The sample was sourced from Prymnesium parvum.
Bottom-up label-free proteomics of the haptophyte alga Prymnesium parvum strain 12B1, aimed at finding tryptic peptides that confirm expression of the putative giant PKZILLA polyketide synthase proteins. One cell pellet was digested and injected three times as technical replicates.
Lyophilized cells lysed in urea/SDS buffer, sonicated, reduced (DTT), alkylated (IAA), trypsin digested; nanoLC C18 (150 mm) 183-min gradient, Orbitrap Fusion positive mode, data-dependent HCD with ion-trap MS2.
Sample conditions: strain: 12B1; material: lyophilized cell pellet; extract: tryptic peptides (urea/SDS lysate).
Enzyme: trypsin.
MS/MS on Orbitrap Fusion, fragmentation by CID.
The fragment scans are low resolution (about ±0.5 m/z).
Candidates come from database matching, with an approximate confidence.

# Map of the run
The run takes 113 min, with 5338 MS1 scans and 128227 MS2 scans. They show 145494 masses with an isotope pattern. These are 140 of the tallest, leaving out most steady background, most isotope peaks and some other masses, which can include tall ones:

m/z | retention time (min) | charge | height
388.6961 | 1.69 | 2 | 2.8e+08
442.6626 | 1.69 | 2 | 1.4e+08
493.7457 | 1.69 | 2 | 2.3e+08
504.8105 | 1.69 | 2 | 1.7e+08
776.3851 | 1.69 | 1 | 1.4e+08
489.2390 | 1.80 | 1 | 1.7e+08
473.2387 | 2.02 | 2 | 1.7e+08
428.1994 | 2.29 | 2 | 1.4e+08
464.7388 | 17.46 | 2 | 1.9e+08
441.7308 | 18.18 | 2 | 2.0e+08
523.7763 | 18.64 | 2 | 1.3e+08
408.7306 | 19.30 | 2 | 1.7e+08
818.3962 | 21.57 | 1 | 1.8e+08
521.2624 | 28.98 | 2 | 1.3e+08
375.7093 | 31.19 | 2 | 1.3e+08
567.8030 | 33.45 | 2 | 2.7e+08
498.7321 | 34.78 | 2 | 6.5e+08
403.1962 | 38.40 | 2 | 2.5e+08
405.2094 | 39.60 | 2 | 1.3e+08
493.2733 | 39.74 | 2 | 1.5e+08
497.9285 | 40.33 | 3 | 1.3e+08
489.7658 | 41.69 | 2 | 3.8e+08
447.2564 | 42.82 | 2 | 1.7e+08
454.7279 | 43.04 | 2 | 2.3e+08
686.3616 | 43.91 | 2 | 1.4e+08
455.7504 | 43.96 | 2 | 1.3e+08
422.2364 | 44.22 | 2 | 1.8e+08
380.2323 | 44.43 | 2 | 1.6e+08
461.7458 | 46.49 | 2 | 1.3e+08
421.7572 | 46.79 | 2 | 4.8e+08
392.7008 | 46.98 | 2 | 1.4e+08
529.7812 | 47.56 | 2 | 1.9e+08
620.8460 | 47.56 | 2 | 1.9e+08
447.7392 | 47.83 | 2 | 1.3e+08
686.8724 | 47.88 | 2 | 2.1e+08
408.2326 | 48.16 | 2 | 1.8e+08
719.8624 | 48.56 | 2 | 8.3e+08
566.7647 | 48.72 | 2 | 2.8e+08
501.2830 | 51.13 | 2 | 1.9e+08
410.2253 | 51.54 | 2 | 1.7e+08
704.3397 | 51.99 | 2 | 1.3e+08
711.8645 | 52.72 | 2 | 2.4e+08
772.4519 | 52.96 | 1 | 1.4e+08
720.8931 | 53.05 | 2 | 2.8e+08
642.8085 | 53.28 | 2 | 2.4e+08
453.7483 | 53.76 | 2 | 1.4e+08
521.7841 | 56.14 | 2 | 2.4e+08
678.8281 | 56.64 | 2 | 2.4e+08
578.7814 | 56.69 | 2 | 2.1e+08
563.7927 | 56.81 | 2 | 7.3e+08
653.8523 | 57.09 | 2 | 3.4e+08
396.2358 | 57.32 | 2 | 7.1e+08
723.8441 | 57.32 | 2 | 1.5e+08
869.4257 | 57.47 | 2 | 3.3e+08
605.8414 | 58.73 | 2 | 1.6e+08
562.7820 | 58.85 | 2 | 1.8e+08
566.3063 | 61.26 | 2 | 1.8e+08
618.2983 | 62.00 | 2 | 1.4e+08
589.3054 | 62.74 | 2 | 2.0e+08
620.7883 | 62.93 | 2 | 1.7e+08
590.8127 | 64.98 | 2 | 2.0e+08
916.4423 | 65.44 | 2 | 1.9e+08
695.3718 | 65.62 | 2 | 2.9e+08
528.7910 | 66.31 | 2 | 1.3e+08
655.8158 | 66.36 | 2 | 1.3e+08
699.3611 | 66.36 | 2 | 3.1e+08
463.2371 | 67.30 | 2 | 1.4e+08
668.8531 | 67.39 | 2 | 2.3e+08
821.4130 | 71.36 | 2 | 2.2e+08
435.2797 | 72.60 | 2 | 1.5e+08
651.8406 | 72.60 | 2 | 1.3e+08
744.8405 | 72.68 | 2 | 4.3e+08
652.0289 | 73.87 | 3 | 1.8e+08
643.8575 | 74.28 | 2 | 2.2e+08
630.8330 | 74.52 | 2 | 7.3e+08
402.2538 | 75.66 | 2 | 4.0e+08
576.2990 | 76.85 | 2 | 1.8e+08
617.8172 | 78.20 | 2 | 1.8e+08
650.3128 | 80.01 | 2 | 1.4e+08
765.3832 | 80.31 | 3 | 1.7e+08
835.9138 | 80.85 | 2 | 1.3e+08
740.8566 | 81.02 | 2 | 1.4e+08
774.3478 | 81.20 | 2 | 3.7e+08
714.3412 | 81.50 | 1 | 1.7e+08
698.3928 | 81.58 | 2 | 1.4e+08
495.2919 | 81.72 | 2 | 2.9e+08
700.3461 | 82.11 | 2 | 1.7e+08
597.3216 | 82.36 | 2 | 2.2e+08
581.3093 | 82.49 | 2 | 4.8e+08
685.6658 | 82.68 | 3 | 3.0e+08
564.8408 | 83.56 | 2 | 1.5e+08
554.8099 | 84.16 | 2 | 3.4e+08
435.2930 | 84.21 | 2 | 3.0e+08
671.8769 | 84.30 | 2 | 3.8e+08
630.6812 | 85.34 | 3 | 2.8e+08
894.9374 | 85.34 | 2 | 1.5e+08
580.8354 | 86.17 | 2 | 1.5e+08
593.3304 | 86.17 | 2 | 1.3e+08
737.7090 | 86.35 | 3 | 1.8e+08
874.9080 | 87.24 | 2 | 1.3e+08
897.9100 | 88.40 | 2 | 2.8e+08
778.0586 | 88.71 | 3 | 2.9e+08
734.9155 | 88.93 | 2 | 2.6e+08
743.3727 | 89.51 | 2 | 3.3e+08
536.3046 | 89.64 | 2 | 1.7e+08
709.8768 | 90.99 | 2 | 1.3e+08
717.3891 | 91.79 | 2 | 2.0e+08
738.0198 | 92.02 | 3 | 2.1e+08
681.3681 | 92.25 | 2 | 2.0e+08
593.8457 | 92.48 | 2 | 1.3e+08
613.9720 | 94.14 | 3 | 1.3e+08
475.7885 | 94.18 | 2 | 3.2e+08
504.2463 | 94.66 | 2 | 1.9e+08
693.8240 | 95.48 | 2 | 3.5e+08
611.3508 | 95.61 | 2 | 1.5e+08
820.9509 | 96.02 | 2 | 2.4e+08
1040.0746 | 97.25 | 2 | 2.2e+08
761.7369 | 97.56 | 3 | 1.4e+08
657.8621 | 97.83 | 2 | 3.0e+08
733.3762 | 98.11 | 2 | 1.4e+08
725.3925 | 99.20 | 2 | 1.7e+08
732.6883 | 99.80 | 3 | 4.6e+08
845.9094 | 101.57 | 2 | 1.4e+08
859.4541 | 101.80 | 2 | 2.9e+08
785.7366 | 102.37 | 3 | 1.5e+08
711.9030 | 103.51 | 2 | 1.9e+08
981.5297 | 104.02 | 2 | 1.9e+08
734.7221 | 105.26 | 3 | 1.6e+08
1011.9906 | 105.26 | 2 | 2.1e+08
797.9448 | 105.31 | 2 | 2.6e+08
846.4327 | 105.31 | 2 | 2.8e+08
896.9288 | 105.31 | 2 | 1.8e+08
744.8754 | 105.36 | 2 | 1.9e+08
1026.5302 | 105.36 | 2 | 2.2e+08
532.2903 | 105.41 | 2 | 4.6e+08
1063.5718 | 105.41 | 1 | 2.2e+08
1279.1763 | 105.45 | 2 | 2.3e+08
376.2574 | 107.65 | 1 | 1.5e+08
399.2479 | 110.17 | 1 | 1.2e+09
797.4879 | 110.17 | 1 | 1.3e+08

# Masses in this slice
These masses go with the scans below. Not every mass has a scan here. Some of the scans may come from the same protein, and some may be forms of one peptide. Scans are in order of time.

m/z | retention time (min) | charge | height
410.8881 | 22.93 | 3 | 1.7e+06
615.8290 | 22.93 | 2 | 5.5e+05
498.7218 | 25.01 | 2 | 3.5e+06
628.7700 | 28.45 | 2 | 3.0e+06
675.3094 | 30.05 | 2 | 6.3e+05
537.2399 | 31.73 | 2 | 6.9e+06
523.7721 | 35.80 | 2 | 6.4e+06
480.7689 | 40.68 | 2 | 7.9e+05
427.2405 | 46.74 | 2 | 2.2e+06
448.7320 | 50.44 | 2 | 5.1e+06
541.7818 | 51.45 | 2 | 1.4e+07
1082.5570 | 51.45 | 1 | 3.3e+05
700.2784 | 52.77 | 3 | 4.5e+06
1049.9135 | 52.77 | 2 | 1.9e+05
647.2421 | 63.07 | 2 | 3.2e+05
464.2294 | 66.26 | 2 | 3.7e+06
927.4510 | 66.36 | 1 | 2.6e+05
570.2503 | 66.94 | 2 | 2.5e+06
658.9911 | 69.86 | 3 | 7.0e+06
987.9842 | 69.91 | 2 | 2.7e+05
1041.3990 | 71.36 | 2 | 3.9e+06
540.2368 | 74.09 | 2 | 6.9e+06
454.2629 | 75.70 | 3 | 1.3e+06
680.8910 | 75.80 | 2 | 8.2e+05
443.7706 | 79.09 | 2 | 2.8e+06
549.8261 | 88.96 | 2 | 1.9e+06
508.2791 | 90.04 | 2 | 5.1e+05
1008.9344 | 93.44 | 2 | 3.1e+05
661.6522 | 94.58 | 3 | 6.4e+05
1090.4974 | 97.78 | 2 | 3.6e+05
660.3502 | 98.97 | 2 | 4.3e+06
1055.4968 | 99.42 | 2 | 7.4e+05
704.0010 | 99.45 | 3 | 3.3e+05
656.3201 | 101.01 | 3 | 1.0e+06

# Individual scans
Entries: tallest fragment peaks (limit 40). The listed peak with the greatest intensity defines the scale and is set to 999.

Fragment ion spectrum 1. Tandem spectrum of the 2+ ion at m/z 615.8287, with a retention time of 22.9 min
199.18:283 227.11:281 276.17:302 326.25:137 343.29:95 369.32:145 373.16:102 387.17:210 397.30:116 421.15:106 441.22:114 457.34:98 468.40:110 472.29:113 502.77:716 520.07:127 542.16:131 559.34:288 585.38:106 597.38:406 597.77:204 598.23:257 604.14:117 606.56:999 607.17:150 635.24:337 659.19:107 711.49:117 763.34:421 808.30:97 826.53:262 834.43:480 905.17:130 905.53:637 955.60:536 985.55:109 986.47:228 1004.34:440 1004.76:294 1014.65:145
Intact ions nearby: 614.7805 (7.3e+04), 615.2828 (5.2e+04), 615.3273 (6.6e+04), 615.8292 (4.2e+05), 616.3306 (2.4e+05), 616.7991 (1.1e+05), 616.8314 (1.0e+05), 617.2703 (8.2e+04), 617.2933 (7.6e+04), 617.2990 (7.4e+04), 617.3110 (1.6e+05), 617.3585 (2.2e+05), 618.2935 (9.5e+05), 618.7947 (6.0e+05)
Fragment ions: [(276.17, "y2"), (520.07, "y4"), (635.24, "y5"), (763.34, "y6"), (834.43, "y7"), (905.53, "y8"), (1004.34, "y9"), (502.77, "y9²⁺"), (559.34, "y10²⁺"), (227.11, "b2"), (326.25, "b3"), (397.30, "b4"), (468.40, "b5"), (711.49, "b7"), (826.53, "b8"), (955.60, "b9"), (387.17, "y3-H2O"), (986.47, "y9-H2O"), (199.18, "a2"), (369.32, "a4"), (606.56, "p-H2O²⁺")]
Candidates:
* ILVAAKDDEEK (secure, 99%)

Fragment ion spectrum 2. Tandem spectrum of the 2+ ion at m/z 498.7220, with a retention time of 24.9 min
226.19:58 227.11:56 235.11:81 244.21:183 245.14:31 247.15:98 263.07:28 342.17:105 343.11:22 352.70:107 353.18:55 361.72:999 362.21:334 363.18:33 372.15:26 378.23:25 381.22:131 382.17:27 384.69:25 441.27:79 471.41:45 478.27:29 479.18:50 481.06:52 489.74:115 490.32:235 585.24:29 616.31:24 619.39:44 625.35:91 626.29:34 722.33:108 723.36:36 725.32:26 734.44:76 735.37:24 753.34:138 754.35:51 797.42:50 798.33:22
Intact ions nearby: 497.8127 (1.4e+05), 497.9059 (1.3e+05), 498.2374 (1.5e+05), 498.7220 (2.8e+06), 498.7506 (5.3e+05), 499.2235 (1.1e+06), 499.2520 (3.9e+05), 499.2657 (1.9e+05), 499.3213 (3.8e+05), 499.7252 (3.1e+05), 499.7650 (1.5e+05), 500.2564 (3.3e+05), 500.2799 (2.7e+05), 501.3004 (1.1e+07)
Fragment ions: [(244.21, "y2"), (381.22, "y3"), (625.35, "y5"), (722.33, "y6"), (361.72, "y6²⁺"), (372.15, "b3"), (616.31, "b5"), (753.34, "b6"), (226.19, "y2-H2O"), (478.27, "y4-H2O"), (479.18, "y4-NH3"), (352.70, "y6-H2O²⁺"), (247.15, "a2"), (725.32, "a6"), (489.74, "p-H2O²⁺"), (382.17, "y3+i"), (626.29, "y5+i"), (723.36, "y6+i"), (754.35, "b6+i")]
Candidates:
* [Gln->pyro-Glu]-QYPEDHPK (favoured, 80%)
* something else (outside chance, 20%)

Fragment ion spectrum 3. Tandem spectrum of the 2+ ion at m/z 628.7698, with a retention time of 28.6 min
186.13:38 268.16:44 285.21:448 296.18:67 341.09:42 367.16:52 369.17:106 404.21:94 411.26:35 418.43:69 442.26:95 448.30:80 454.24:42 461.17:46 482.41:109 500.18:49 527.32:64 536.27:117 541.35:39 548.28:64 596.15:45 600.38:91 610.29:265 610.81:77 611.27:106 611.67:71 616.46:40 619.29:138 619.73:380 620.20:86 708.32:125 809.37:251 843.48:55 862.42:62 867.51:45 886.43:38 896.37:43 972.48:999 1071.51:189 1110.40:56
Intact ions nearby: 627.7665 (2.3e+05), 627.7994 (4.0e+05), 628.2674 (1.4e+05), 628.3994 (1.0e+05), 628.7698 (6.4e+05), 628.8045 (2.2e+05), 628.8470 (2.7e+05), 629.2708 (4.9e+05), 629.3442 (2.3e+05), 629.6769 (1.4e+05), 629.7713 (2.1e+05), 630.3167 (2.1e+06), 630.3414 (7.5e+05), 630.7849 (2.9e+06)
Fragment ions: [(404.21, "y3"), (461.17, "y4"), (548.28, "y5"), (708.32, "y6"), (809.37, "y7"), (972.48, "y8"), (1071.51, "y9"), (536.27, "y9²⁺"), (186.13, "b2"), (285.21, "b3"), (448.30, "b4"), (1110.40, "b10"), (527.32, "y9-H2O²⁺"), (268.16, "b3-NH3"), (619.73, "p-H2O²⁺")]
Candidates:
* NAVYTC[Carbamidomethyl]SGPC[Carbamidomethyl]K (secure, 99%)

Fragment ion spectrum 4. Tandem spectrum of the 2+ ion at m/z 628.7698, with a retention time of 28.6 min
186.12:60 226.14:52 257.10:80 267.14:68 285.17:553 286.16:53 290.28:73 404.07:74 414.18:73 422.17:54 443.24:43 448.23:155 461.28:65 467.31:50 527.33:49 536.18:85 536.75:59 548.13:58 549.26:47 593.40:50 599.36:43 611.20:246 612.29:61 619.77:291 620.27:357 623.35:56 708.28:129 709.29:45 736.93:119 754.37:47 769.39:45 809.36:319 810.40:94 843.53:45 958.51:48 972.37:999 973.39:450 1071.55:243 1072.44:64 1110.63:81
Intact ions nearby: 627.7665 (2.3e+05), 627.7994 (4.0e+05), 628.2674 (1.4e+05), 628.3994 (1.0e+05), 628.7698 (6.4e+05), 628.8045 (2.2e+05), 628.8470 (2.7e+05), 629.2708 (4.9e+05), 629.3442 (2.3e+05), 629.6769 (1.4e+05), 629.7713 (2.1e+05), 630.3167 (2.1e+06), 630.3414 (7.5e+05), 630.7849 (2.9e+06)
Same precursor as scan 3 and at about the same time. Recurring here: scan 3's y3, y4, y5, y6, y7, y8, y9 and y9²⁺.
Fragment ions: [(404.07, "y3"), (461.28, "y4"), (548.13, "y5"), (708.28, "y6"), (809.36, "y7"), (972.37, "y8"), (1071.55, "y9"), (536.18, "y9²⁺"), (186.12, "b2"), (285.17, "b3"), (448.23, "b4"), (549.26, "b5"), (709.29, "b6"), (1110.63, "b10"), (290.28, "y2-NH3"), (443.24, "y4-H2O"), (527.33, "y9-H2O²⁺"), (267.14, "b3-H2O"), (257.10, "a3"), (619.77, "p-H2O²⁺"), (810.40, "y7+i"), (973.39, "y8+i"), (1072.44, "y9+i")]
Candidates:
* NAVYTC[Carbamidomethyl]SGPC[Carbamidomethyl]K (secure, 99%)

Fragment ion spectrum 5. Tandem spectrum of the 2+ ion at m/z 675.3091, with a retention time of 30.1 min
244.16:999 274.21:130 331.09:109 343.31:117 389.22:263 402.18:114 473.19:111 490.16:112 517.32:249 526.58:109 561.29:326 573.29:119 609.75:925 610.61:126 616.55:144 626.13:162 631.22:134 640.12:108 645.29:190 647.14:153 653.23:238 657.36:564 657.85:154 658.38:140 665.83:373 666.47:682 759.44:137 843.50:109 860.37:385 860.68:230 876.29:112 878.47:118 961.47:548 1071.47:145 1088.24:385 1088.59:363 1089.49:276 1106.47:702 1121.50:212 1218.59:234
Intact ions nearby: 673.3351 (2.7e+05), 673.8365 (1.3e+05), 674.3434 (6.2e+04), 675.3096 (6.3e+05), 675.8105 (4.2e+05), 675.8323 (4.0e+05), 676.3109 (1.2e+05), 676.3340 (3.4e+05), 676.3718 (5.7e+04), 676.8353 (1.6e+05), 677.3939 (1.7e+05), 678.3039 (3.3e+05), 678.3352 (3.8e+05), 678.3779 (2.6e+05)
Fragment ions: [(244.16, "y2"), (343.31, "y3"), (517.32, "y5"), (645.29, "y6"), (759.44, "y7"), (860.37, "y8"), (961.47, "y9"), (1121.50, "y10"), (561.29, "y10²⁺"), (1218.59, "y11"), (609.75, "y11²⁺"), (389.22, "b3"), (490.16, "b4"), (1106.47, "b10"), (843.50, "y8-NH3"), (473.19, "b4-NH3"), (573.29, "b5-H2O"), (666.47, "p-H2O²⁺")]
Candidates:
* MPC[Carbamidomethyl]TTNQSSVPK (secure, 99%)

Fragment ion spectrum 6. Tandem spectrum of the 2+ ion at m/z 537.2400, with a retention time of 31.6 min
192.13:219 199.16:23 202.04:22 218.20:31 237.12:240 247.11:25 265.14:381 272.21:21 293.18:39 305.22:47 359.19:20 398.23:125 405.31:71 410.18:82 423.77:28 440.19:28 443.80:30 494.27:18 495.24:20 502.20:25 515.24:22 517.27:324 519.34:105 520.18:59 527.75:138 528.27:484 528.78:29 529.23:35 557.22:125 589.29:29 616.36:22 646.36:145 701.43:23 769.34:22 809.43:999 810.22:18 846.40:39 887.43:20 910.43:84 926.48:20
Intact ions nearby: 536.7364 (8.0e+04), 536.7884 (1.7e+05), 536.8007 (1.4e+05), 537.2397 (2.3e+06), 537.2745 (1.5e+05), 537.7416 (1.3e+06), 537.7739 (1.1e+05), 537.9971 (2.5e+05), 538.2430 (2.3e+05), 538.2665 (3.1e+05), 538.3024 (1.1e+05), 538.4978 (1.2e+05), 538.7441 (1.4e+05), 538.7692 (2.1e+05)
Fragment ions: [(305.22, "y3"), (517.27, "y5"), (646.36, "y6"), (809.43, "y7"), (405.31, "y7²⁺"), (910.43, "y8"), (265.14, "b2"), (557.22, "b4"), (769.34, "b6"), (247.11, "b2-H2O"), (410.18, "b3-H2O"), (237.12, "a2"), (528.27, "p-H2O²⁺")]
Candidates:
* YTYEPDTGK (secure, 99%)

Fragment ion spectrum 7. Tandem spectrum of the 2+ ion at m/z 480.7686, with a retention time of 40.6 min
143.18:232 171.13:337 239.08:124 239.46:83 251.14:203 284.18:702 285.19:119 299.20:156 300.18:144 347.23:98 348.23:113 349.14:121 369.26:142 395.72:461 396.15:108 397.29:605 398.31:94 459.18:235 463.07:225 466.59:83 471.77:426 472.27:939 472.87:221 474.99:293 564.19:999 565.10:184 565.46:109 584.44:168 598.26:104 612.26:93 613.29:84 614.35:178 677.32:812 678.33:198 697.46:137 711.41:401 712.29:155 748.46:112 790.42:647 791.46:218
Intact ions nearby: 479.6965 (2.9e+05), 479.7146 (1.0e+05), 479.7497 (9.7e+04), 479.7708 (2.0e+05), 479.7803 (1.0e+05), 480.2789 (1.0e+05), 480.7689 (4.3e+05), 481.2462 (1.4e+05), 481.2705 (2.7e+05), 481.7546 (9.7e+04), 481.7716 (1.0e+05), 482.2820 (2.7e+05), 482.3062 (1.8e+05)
Fragment ions: [(348.23, "y3"), (239.08, "y4²⁺"), (564.19, "y5"), (677.32, "y6"), (790.42, "y7"), (395.72, "y7²⁺"), (171.13, "b2"), (284.18, "b3"), (397.29, "b4"), (459.18, "y4-H2O"), (143.18, "a2"), (369.26, "a4"), (471.77, "p-H2O²⁺"), (398.31, "b4+i"), (565.10, "y5+i"), (678.33, "y6+i"), (791.46, "y7+i")]
Candidates:
* GILISENSK (secure, 99%)

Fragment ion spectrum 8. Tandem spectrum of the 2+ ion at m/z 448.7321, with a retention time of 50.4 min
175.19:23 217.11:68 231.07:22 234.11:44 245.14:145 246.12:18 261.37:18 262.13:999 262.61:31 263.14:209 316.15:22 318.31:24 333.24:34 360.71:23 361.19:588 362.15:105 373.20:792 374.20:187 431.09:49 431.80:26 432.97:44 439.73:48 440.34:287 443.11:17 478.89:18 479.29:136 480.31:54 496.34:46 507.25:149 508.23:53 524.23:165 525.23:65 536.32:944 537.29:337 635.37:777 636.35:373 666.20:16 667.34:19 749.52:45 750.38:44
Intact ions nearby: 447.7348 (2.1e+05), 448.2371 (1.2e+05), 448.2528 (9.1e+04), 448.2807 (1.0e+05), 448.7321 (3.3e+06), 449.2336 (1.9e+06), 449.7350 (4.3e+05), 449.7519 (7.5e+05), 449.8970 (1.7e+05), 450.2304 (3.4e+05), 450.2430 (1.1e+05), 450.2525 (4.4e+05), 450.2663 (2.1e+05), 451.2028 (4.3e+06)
Fragment ions: [(175.19, "y1"), (373.20, "y3"), (536.32, "y4"), (635.37, "y5"), (318.31, "y5²⁺"), (749.52, "y6"), (262.13, "b2"), (361.19, "b3"), (524.23, "b4"), (245.14, "b2-NH3"), (507.25, "b4-NH3"), (234.11, "a2"), (333.24, "a3"), (496.34, "a4"), (439.73, "p-H2O²⁺"), (362.15, "b3+i"), (374.20, "y3+i"), (508.23, "b4-NH3+i"), (525.23, "b4+i"), (537.29, "y4+i"), (636.35, "y5+i")]
Candidates:
* FNVYPTR (secure, 99%)

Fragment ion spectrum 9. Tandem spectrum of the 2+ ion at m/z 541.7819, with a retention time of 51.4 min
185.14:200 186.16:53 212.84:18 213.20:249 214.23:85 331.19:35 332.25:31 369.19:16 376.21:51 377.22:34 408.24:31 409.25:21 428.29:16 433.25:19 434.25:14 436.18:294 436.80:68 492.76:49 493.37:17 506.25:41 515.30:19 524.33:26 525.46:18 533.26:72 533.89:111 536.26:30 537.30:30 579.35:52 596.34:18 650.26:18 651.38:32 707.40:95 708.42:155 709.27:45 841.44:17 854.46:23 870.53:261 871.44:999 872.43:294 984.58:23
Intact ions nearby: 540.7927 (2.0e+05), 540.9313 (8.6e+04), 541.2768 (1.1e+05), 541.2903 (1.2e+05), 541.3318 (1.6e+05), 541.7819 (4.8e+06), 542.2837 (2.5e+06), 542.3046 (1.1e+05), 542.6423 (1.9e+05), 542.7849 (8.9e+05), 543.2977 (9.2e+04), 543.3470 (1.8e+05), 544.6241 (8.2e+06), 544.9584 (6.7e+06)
Fragment ions: [(408.24, "y4"), (536.26, "y6"), (707.40, "y8"), (870.53, "y9"), (436.18, "y9²⁺"), (213.20, "b2"), (376.21, "b3"), (433.25, "b4"), (185.14, "a2")]
Candidates:
* VLYGNGAGGFK (secure, 99%)

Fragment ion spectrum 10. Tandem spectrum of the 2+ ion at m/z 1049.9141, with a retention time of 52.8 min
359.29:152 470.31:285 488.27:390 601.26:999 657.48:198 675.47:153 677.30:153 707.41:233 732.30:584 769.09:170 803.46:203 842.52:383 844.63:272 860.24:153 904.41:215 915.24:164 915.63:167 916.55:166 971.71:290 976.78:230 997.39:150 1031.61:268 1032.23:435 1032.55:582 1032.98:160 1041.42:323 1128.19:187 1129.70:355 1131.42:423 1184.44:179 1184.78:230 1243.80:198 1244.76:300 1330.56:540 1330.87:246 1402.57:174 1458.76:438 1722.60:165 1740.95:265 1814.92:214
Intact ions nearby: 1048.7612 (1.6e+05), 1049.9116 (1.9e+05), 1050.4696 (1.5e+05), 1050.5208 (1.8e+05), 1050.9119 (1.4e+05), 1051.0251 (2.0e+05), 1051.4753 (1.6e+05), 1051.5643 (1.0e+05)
Fragment ions: [(707.41, "y6"), (844.63, "y7"), (915.63, "y8"), (1131.42, "y10"), (1244.76, "y11"), (1402.57, "y13"), (1184.78, "b10")]
Candidates:
* C[Carbamidomethyl]C[Carbamidomethyl]SEC[Carbamidomethyl]SALTDAHSC[Carbamidomethyl]IEAK (probable, 90%)

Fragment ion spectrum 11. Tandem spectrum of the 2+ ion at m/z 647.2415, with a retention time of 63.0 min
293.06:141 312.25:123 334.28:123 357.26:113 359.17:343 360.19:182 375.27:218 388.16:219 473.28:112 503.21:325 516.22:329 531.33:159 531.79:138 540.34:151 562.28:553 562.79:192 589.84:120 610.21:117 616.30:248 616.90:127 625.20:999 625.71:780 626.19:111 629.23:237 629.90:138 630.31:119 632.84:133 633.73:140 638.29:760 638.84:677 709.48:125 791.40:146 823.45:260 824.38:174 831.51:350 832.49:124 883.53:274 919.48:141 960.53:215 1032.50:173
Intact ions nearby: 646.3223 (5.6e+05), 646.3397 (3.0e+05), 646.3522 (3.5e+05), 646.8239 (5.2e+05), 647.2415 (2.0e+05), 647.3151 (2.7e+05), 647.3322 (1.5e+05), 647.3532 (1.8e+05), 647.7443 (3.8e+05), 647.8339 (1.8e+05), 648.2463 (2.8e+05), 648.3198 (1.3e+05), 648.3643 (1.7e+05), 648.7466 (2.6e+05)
Fragment ions: [(359.17, "y3"), (473.28, "y5"), (831.51, "y9"), (960.53, "y10"), (334.28, "b2"), (516.22, "b4-H2O"), (638.29, "p-H2O²⁺"), (832.49, "y9+i")]
Candidates:
* [Acetyl]-MC[Carbamidomethyl]EADDGGGSPR (probable, 90%)

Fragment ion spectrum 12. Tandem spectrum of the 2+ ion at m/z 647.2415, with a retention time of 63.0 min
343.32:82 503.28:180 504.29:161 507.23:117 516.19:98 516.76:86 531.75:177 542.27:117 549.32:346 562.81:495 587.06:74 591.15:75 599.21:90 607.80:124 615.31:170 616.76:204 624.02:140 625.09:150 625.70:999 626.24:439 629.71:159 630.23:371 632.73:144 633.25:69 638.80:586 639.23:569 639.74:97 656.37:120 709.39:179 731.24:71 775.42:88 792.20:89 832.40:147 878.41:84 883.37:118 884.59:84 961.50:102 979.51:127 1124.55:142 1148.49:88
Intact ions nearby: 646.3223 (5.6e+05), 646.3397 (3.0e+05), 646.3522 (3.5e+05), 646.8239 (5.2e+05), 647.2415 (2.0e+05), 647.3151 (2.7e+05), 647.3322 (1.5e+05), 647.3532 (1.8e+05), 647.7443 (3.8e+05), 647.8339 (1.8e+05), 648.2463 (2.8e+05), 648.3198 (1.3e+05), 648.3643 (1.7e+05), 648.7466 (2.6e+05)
Fragment ions: [(878.41, "b8"), (516.19, "b4-H2O"), (639.23, "p-NH3²⁺")]
Candidates:
* [Acetyl]-MC[Carbamidomethyl]EADDGGGSPR (uncertain, 60%)
* something else (uncertain, 40%)

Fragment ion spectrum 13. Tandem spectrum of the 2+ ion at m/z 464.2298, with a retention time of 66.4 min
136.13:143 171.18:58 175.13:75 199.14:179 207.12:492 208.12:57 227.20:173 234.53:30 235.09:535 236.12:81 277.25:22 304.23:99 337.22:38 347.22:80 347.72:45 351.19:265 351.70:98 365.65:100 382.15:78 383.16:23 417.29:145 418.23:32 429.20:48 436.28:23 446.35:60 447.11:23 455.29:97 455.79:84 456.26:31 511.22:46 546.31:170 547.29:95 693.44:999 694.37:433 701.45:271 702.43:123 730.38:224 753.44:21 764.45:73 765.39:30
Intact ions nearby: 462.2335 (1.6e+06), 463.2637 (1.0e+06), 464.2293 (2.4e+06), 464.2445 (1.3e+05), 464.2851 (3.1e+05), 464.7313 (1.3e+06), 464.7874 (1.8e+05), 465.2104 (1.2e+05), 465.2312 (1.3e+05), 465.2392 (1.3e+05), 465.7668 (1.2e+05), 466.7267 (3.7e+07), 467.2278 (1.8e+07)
Fragment ions: [(175.13, "y1"), (304.23, "y2"), (417.29, "y3"), (546.31, "y4"), (693.44, "y5"), (347.22, "y5²⁺"), (764.45, "y6"), (235.09, "b2"), (382.15, "b3"), (511.22, "b4"), (753.44, "b6"), (207.12, "a2"), (455.29, "p-H2O²⁺"), (383.16, "b3+i"), (418.23, "y3+i"), (694.37, "y5+i"), (765.39, "y6+i")]
Candidates:
* YAFEIER (secure, 99%)

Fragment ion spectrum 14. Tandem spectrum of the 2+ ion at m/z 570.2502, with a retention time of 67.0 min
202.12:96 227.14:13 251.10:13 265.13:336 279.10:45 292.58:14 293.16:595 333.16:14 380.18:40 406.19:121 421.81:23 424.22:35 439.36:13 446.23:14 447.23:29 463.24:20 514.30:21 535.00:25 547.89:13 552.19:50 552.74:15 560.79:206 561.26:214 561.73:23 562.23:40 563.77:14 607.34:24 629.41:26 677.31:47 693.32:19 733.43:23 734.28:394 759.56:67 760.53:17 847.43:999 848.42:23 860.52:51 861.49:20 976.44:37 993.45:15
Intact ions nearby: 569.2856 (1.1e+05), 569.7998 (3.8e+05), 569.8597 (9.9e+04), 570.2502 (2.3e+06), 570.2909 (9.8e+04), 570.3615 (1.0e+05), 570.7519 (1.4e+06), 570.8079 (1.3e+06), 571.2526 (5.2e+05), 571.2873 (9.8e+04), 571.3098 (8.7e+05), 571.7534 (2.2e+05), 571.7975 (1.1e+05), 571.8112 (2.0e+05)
Fragment ions: [(333.16, "y2"), (447.23, "y3"), (677.31, "y5"), (734.28, "y6"), (847.43, "y7"), (424.22, "y7²⁺"), (293.16, "b2"), (406.19, "b3"), (463.24, "b4"), (693.32, "b6"), (993.45, "b8"), (265.13, "a2"), (561.26, "p-H2O²⁺"), (848.42, "y7+i")]
Candidates:
* YELGDDNWK (secure, 99%)

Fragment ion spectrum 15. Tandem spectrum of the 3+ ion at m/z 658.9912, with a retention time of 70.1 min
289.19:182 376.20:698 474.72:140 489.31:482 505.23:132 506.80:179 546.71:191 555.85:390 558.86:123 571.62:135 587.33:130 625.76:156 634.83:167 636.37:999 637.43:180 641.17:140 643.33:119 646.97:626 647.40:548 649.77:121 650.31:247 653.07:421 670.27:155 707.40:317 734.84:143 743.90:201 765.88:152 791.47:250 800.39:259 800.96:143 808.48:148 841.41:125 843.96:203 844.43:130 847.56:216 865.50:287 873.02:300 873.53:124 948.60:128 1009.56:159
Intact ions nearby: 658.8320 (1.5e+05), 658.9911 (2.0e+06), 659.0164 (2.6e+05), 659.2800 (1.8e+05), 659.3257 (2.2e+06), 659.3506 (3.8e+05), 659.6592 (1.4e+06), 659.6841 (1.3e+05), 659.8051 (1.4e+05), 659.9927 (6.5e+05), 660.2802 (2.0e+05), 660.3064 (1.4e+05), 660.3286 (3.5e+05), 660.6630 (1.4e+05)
Fragment ions: [(289.19, "y2"), (376.20, "y3"), (489.31, "y4"), (636.37, "y5"), (707.40, "y6"), (808.48, "y7"), (865.50, "y8"), (841.41, "b8"), (1009.56, "b10"), (505.23, "b10²⁺"), (555.85, "b11²⁺"), (634.83, "b13²⁺"), (670.27, "b14²⁺"), (743.90, "b15²⁺"), (800.39, "b16²⁺"), (843.96, "b17²⁺"), (474.72, "y9-H2O²⁺"), (558.86, "y11-H2O²⁺"), (587.33, "y12-H2O²⁺"), (734.84, "b15-H2O²⁺"), (791.47, "y7-NH3 or b16-H2O²⁺"), (653.07, "p-H2O³⁺"), (637.43, "y5+i")]
Candidates:
* MIHESVSGPATGTAFLSNR (secure, 99%)

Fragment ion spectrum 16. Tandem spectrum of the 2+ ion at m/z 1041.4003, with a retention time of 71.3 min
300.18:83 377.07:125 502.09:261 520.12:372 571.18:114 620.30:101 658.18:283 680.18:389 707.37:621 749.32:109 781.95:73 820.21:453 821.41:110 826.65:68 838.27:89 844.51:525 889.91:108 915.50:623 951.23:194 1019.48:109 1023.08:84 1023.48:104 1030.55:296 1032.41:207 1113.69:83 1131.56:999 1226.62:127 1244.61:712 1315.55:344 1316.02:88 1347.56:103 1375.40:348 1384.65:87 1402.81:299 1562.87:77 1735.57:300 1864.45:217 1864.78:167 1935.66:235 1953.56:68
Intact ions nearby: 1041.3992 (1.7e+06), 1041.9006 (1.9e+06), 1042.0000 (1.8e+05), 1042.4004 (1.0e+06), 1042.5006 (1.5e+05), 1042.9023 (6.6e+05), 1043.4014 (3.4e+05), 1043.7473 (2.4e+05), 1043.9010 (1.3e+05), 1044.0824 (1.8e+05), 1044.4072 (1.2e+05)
Relative to scan 10, this peptide measures about 17.03 Da lighter. The peaks in common include scan 10's y6, y7, y8, y10, y11 and y13.
Fragment ions: [(620.30, "y5"), (707.37, "y6"), (844.51, "y7"), (915.50, "y8"), (1030.55, "y9"), (1131.56, "y10"), (1244.61, "y11"), (1315.55, "y12"), (658.18, "y12²⁺"), (1402.81, "y13"), (1562.87, "y14"), (781.95, "y14²⁺"), (889.91, "y16²⁺"), (520.12, "b4"), (680.18, "b5"), (838.27, "b7"), (951.23, "b8"), (1375.40, "b12"), (1735.57, "b15"), (1864.45, "b16"), (1935.66, "b17"), (826.65, "y7-H2O"), (1226.62, "y11-H2O"), (1384.65, "y13-H2O"), (502.09, "b4-H2O"), (749.32, "b6-H2O"), (820.21, "b7-H2O"), (1347.56, "a12"), (1032.41, "p-H2O²⁺")]
Candidates:
* C[Pyro-carbamidomethyl]C[Carbamidomethyl]SEC[Carbamidomethyl]SALTDAHSC[Carbamidomethyl]IEAK (probable, 90%)

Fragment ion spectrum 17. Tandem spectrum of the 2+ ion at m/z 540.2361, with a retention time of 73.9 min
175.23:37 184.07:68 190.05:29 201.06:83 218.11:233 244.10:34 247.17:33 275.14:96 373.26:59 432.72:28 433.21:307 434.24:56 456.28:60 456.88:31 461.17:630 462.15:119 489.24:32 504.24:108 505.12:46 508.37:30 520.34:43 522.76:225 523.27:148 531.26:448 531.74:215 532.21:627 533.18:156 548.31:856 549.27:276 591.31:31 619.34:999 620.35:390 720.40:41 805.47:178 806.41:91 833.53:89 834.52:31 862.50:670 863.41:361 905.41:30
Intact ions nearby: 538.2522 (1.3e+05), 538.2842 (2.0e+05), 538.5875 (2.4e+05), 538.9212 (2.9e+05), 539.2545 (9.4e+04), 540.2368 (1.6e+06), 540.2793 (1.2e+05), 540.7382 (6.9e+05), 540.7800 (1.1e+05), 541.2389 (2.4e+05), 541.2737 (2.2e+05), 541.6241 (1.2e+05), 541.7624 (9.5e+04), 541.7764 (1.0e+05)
Fragment ions: [(175.23, "y1"), (548.31, "y4"), (619.34, "y5"), (805.47, "y6"), (862.50, "y7"), (218.11, "b2"), (275.14, "b3"), (461.17, "b4"), (532.21, "b5"), (905.41, "b8"), (201.06, "b2-NH3"), (190.05, "a2"), (247.17, "a3"), (504.24, "a5"), (433.21, "y3-H2O or a4"), (531.26, "p-H2O²⁺"), (462.15, "b4+i"), (533.18, "b5+i"), (549.27, "y4+i"), (620.35, "y5+i"), (806.41, "y6+i"), (863.41, "y7+i")]
Candidates:
* GC[Carbamidomethyl]GWAPFER (secure, 99%)

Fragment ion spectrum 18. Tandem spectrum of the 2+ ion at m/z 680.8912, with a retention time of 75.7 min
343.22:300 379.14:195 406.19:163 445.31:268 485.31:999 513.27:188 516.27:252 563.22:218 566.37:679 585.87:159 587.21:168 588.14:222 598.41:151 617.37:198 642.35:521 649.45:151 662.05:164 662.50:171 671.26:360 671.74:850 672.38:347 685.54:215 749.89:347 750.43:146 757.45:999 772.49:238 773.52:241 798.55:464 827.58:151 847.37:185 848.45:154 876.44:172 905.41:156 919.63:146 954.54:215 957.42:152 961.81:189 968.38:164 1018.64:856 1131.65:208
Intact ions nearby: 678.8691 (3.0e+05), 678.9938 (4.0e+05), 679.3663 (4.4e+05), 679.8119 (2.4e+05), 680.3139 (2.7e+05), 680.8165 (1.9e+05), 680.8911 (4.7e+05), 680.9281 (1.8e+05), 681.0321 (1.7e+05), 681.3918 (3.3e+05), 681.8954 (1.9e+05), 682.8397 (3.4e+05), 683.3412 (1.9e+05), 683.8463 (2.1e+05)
Fragment ions: [(485.31, "y4"), (598.41, "y5"), (685.54, "y6"), (798.55, "y7"), (961.81, "y8"), (1018.64, "y9"), (1131.65, "y10"), (566.37, "y10²⁺"), (343.22, "b3"), (563.22, "b5"), (876.44, "b8"), (671.74, "p-H2O²⁺")]
Candidates:
* NDIGYLSIPIKK (secure, 99%)

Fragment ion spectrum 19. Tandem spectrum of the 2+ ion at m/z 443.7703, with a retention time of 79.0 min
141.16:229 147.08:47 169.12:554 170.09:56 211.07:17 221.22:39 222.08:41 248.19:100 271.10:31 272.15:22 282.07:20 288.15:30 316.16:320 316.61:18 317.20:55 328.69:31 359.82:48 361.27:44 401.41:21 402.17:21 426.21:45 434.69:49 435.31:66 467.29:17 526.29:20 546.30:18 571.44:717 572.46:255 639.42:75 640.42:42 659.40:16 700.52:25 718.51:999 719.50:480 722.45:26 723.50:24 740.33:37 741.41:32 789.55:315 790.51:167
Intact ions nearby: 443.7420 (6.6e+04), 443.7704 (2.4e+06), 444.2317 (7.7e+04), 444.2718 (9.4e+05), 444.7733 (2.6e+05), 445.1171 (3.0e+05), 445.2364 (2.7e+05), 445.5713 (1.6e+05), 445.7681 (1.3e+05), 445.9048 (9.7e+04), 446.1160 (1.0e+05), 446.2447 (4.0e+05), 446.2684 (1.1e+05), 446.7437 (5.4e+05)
Fragment ions: [(147.08, "y1"), (248.19, "y2"), (361.27, "y3"), (571.44, "y5"), (718.51, "y6"), (359.82, "y6²⁺"), (789.55, "y7"), (169.12, "b2"), (316.16, "b3"), (526.29, "b5"), (639.42, "b6"), (740.33, "b7"), (700.52, "y6-H2O"), (722.45, "b7-H2O"), (141.16, "a2"), (288.15, "a3"), (572.46, "y5+i"), (719.50, "y6+i"), (790.51, "y7+i")]
Candidates:
* PAFPLLTK (secure, 99%)

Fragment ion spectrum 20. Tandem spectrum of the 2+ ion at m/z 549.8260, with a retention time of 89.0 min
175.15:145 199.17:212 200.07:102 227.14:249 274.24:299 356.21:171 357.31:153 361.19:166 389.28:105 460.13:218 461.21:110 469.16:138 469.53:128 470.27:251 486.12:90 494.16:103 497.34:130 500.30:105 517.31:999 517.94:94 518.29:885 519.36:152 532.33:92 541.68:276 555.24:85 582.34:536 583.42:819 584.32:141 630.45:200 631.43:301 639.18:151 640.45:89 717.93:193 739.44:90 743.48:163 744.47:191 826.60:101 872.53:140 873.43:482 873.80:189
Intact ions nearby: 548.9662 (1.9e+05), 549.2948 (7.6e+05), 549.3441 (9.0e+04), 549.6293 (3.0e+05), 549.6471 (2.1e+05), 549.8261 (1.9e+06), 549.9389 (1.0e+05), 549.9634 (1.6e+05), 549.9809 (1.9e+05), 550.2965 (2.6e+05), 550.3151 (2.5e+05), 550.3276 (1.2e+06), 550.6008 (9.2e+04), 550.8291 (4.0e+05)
Fragment ions: [(175.15, "y1"), (274.24, "y2"), (389.28, "y3"), (460.13, "y4"), (517.31, "y5"), (630.45, "y6"), (743.48, "y7"), (872.53, "y8"), (227.14, "b2"), (356.21, "b3"), (582.34, "b5"), (500.30, "y5-NH3"), (199.17, "a2")]
Candidates:
* ILELLGADVR (secure, 99%)

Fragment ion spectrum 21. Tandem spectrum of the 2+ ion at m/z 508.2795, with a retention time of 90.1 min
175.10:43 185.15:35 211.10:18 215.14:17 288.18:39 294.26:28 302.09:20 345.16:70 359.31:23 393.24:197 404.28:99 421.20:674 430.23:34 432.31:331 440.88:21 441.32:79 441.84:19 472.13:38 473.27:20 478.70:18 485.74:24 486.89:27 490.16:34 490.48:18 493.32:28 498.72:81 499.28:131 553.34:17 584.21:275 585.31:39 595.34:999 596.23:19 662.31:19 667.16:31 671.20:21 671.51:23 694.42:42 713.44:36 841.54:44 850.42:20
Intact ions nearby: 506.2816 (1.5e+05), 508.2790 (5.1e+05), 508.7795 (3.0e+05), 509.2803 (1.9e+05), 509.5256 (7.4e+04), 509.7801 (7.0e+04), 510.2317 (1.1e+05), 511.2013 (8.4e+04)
Fragment ions: [(175.10, "y1"), (288.18, "y2"), (345.16, "y3"), (432.31, "y4"), (595.34, "y5"), (694.42, "y6"), (421.20, "b4"), (584.21, "b5"), (671.20, "b6"), (841.54, "b8"), (294.26, "a3"), (393.24, "a4"), (404.28, "y7²⁺ or b4-NH3"), (499.28, "p-H2O²⁺"), (585.31, "b5+i"), (596.23, "y5+i")]
Candidates:
* [Gln->pyro-Glu]-QPLVYSGLR (secure, 99%)

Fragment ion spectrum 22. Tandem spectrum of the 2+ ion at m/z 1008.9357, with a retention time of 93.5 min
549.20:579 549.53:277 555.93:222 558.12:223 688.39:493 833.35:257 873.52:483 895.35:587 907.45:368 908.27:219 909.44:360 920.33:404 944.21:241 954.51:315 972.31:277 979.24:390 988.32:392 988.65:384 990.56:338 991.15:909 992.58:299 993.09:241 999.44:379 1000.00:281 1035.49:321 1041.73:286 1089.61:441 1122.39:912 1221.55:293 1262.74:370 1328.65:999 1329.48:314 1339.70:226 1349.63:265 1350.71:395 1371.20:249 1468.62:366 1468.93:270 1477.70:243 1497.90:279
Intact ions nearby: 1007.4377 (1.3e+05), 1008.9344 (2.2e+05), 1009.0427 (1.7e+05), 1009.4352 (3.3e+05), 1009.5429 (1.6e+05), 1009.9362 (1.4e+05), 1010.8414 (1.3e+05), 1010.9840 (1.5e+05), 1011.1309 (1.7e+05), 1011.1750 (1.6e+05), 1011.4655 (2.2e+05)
Fragment ions: [(833.35, "y7"), (920.33, "y8"), (1035.49, "y9"), (1122.39, "y10"), (1221.55, "y11"), (1350.71, "y12"), (1497.90, "y13"), (895.35, "b8"), (1000.00, "p-H2O²⁺")]
Candidates:
* VSAFDFEVSDSGESYSYK (probable, 90%)

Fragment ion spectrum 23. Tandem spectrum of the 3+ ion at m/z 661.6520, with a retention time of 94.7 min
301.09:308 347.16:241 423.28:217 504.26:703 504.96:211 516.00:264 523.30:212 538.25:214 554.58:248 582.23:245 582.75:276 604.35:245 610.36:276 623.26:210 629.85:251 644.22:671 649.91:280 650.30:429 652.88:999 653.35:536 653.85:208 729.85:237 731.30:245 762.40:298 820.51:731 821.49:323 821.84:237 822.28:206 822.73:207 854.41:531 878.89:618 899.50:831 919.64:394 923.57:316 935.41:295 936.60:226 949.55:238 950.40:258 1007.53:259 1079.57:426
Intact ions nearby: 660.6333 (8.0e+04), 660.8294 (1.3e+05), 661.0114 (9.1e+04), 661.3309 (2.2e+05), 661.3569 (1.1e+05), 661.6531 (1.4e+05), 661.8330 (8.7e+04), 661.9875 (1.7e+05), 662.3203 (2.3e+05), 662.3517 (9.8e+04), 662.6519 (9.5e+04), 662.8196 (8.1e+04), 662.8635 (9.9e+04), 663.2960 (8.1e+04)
Fragment ions: [(523.30, "y5"), (610.36, "y6"), (820.51, "y8"), (935.41, "y9"), (949.55, "b8"), (582.75, "b10²⁺"), (731.30, "b13²⁺"), (347.16, "y3-H2O or b3-NH3"), (821.49, "y8+i"), (936.60, "y9+i")]
Candidates:
* DTM[Oxidation]GDKVWVDPLSGTAFK (probable, 90%)

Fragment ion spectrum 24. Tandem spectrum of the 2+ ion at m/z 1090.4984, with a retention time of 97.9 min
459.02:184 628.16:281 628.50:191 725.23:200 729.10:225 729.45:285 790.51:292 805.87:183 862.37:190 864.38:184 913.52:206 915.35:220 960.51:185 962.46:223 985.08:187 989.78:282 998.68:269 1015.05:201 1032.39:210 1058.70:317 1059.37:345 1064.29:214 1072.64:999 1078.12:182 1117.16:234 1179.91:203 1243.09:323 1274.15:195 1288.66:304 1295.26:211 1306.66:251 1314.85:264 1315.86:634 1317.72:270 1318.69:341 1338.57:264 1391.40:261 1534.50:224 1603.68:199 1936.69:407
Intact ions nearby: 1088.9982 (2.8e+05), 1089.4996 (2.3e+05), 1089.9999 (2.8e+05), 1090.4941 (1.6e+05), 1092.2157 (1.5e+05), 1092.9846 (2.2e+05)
Fragment ions: none
Candidates: none found

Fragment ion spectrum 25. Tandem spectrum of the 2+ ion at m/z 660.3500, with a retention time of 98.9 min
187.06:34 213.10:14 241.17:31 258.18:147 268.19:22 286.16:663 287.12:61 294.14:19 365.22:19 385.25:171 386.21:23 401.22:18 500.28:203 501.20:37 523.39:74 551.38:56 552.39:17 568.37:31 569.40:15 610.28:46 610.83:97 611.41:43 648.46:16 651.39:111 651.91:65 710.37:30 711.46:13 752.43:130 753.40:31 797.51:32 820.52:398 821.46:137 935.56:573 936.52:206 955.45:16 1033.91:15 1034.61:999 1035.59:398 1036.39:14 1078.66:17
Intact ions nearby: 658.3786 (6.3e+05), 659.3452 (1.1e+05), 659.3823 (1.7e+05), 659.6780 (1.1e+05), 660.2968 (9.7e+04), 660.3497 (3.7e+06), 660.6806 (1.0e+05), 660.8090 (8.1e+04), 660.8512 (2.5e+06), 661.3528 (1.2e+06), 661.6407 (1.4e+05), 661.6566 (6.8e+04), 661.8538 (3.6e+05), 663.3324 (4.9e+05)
Relative to scan 23, this peptide measures about 663.25 Da lighter. Shared peaks include that scan's y5, y6, y8 and y9. Shifted by that mass: scan 23's b8 to 286.16 (b2 here).
Fragment ions: [(365.22, "y3"), (523.39, "y5"), (610.28, "y6"), (820.52, "y8"), (935.56, "y9"), (1034.61, "y10"), (610.83, "y11²⁺"), (286.16, "b2"), (385.25, "b3"), (500.28, "b4"), (710.37, "b6"), (797.51, "b7"), (268.19, "b2-H2O"), (258.18, "a2"), (651.39, "p-H2O²⁺"), (386.21, "b3+i"), (501.20, "b4+i"), (711.46, "b6+i"), (821.46, "y8+i"), (936.52, "y9+i"), (1035.59, "y10+i")]
Candidates:
* VWVDPLSGTAFK (secure, 99%)

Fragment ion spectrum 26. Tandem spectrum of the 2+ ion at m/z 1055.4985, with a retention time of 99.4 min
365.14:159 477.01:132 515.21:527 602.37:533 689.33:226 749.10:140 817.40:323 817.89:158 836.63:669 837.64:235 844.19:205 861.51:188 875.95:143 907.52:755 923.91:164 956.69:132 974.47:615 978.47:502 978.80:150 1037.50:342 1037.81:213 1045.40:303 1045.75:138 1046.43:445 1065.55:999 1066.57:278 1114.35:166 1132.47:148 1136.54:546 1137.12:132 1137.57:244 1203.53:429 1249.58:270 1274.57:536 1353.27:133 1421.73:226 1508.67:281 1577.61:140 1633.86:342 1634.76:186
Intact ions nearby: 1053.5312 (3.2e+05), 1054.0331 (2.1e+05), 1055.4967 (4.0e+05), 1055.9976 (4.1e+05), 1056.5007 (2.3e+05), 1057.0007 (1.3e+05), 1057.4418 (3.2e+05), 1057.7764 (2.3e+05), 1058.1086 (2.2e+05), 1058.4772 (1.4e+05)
Fragment ions: [(515.21, "y5"), (602.37, "y6"), (836.63, "y8"), (907.52, "y9"), (978.47, "y10"), (1065.55, "y11"), (1136.54, "y12"), (1249.58, "y13"), (1421.73, "y15"), (1633.86, "y17"), (817.40, "y17²⁺"), (689.33, "b6"), (861.51, "b8"), (974.47, "b9"), (1045.40, "b10"), (1132.47, "b11"), (1203.53, "b12"), (1274.57, "b13"), (1508.67, "b15"), (1577.61, "b16-H2O"), (1046.43, "p-H2O²⁺"), (837.64, "y8+i"), (1066.57, "y11+i"), (1634.76, "y17+i")]
Candidates:
* VFDDPDGDLASAASFSPGTLK (secure, 99%)

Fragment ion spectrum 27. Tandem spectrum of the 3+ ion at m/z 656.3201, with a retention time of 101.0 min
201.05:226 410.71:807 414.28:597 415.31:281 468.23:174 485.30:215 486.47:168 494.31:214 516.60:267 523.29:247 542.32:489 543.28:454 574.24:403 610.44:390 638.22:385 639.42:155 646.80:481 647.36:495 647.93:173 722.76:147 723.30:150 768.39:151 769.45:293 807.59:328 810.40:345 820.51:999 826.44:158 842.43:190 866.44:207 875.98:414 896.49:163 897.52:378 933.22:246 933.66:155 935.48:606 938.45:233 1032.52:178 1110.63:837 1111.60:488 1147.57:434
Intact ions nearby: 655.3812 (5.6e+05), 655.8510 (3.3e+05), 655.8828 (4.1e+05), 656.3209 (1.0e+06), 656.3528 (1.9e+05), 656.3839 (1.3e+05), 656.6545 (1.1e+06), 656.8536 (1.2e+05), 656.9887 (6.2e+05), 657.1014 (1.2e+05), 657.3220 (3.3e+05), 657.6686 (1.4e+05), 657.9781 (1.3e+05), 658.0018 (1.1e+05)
Relative to scan 23, the neutral mass is about 16.00 Da lighter. Recurring here: that scan's y5, y6, y8 and y9.
Fragment ions: [(523.29, "y5"), (610.44, "y6"), (820.51, "y8"), (410.71, "y8²⁺"), (935.48, "y9"), (468.23, "y9²⁺"), (810.40, "y15²⁺"), (875.98, "y16²⁺"), (1032.52, "b9"), (516.60, "b9²⁺"), (1147.57, "b10"), (574.24, "b10²⁺"), (722.76, "b13²⁺")]
Candidates:
* DTMGDKVWVDPLSGTAFK (secure, 99%)

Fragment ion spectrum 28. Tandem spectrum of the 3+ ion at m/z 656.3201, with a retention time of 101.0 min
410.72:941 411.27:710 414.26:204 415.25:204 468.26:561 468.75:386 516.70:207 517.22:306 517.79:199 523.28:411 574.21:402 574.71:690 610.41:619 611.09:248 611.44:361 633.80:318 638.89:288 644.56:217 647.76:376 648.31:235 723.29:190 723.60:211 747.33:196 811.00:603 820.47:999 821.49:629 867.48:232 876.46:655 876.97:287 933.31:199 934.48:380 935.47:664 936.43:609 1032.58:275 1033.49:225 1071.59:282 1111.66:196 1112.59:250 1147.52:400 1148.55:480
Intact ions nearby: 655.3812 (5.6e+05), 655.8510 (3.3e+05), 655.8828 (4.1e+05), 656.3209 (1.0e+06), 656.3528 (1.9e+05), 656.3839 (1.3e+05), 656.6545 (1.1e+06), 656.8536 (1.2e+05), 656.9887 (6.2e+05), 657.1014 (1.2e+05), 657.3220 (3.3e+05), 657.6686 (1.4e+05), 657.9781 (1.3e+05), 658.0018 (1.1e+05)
Same precursor as scan 27 and at about the same time. The peaks in common include that scan's b10, b10²⁺, y5, y6, y8, y8²⁺, y9 and y9²⁺.
Fragment ions: [(523.28, "y5"), (610.41, "y6"), (820.47, "y8"), (410.72, "y8²⁺"), (935.47, "y9"), (468.26, "y9²⁺"), (611.09, "y11²⁺"), (648.31, "b6"), (747.33, "b7"), (933.31, "b8"), (1032.58, "b9"), (517.22, "b9²⁺"), (1147.52, "b10"), (574.71, "b10²⁺"), (723.29, "y7 or b13²⁺"), (821.49, "y8+i"), (1033.49, "b9+i")]
Candidates:
* DTMGDKVWVDPLSGTAFK (probable, 90%)

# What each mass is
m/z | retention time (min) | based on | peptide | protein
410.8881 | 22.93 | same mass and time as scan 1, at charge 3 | ILVAAKDDEEK | Uncharacterized protein (A0AB34IKY5)
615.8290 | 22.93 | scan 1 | ILVAAKDDEEK | Uncharacterized protein (A0AB34IKY5)
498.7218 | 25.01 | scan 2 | [Gln->pyro-Glu]-QYPEDHPK (uncertain) | PSI domain-containing protein (A0AB34JA34), if the peptide is right
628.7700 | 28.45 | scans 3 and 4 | NAVYTC[Carbamidomethyl]SGPC[Carbamidomethyl]K | Uncharacterized protein (A0AB34IKY5)
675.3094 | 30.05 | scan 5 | MPC[Carbamidomethyl]TTNQSSVPK | NADPH-dependent FMN reductase-like domain-containing protein (A0AB34IL34)
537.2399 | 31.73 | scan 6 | YTYEPDTGK | PSI domain-containing protein (A0AB34JA34)
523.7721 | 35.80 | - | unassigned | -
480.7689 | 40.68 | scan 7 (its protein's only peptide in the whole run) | GILISENSK | Sugar phosphate transporter domain-containing protein (A0AB34ICJ2) (rests on one peptide)
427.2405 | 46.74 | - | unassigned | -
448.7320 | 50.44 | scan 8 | FNVYPTR | Uncharacterized protein (A0AB34IKY5)
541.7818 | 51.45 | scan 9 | VLYGNGAGGFK | PSI domain-containing protein (A0AB34JA34)
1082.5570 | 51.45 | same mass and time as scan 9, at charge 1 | VLYGNGAGGFK | PSI domain-containing protein (A0AB34JA34)
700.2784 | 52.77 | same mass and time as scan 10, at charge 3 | C[Carbamidomethyl]C[Carbamidomethyl]SEC[Carbamidomethyl]SALTDAHSC[Carbamidomethyl]IEAK | PSI domain-containing protein (A0AB34JA34)
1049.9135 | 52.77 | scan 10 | C[Carbamidomethyl]C[Carbamidomethyl]SEC[Carbamidomethyl]SALTDAHSC[Carbamidomethyl]IEAK | PSI domain-containing protein (A0AB34JA34)
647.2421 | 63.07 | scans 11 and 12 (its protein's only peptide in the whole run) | [Acetyl]-MC[Carbamidomethyl]EADDGGGSPR | Sfi1 spindle body domain-containing protein (A0AB34IZ22) (rests on one peptide)
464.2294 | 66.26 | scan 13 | YAFEIER | Uncharacterized protein (A0AB34IKY5)
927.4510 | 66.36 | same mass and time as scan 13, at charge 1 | YAFEIER | Uncharacterized protein (A0AB34IKY5)
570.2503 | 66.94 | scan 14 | YELGDDNWK | Uncharacterized protein (A0AB34IKY5)
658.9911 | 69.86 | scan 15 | MIHESVSGPATGTAFLSNR | PSI domain-containing protein (A0AB34JA34)
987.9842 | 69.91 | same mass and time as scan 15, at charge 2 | MIHESVSGPATGTAFLSNR | PSI domain-containing protein (A0AB34JA34)
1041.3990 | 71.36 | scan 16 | C[Pyro-carbamidomethyl]C[Carbamidomethyl]SEC[Carbamidomethyl]SALTDAHSC[Carbamidomethyl]IEAK | PSI domain-containing protein (A0AB34JA34)
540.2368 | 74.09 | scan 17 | GC[Carbamidomethyl]GWAPFER | PSI domain-containing protein (A0AB34JA34)
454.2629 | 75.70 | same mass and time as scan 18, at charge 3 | NDIGYLSIPIKK | PSI domain-containing protein (A0AB34JA34)
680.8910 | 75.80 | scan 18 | NDIGYLSIPIKK | PSI domain-containing protein (A0AB34JA34)
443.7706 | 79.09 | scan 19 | PAFPLLTK | PSI domain-containing protein (A0AB34JA34)
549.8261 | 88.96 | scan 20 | ILELLGADVR | NADPH-dependent FMN reductase-like domain-containing protein (A0AB34IL34)
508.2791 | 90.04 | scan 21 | [Gln->pyro-Glu]-QPLVYSGLR | Uncharacterized protein (A0AB34IKY5)
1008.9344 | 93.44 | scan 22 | VSAFDFEVSDSGESYSYK | Uncharacterized protein (A0AB34IKY5)
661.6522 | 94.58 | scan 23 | DTM[Oxidation]GDKVWVDPLSGTAFK | Uncharacterized protein (A0AB34IKY5)
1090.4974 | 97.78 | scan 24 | unassigned | -
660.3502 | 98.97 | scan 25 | VWVDPLSGTAFK | Uncharacterized protein (A0AB34IKY5)
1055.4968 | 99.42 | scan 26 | VFDDPDGDLASAASFSPGTLK | NADPH-dependent FMN reductase-like domain-containing protein (A0AB34IL34)
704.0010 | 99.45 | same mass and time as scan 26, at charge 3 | VFDDPDGDLASAASFSPGTLK | NADPH-dependent FMN reductase-like domain-containing protein (A0AB34IL34)
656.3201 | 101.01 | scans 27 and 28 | DTMGDKVWVDPLSGTAFK | Uncharacterized protein (A0AB34IKY5)

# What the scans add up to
- Scans 1, 3, 4, 8, 13, 14, 21, 22, 23, 25, 27 and 28: 9 peptides of Uncharacterized protein (AB1Y20_011128, A0AB34IKY5). These scans cover residues 84-101, 208-214, 289-297, 341-351, 364-372, 445-462, 502-508 and 571-581 of its 628 residues.
- Scans 5, 20 and 26: 3 peptides of NADPH-dependent FMN reductase-like domain-containing protein (AB1Y20_013291, A0AB34IL34). These scans cover residues 100-120, 148-157 and 254-265 of its 341 residues.
- Scans 6, 9, 10, 15, 16, 17, 18 and 19: 7 peptides of PSI domain-containing protein (AB1Y20_002843, A0AB34JA34). These scans cover residues 1043-1053, 1451-1459, 1573-1618, 1946-1957 and 2015-2022 of its 2154 residues. Scan 2 may belong here too.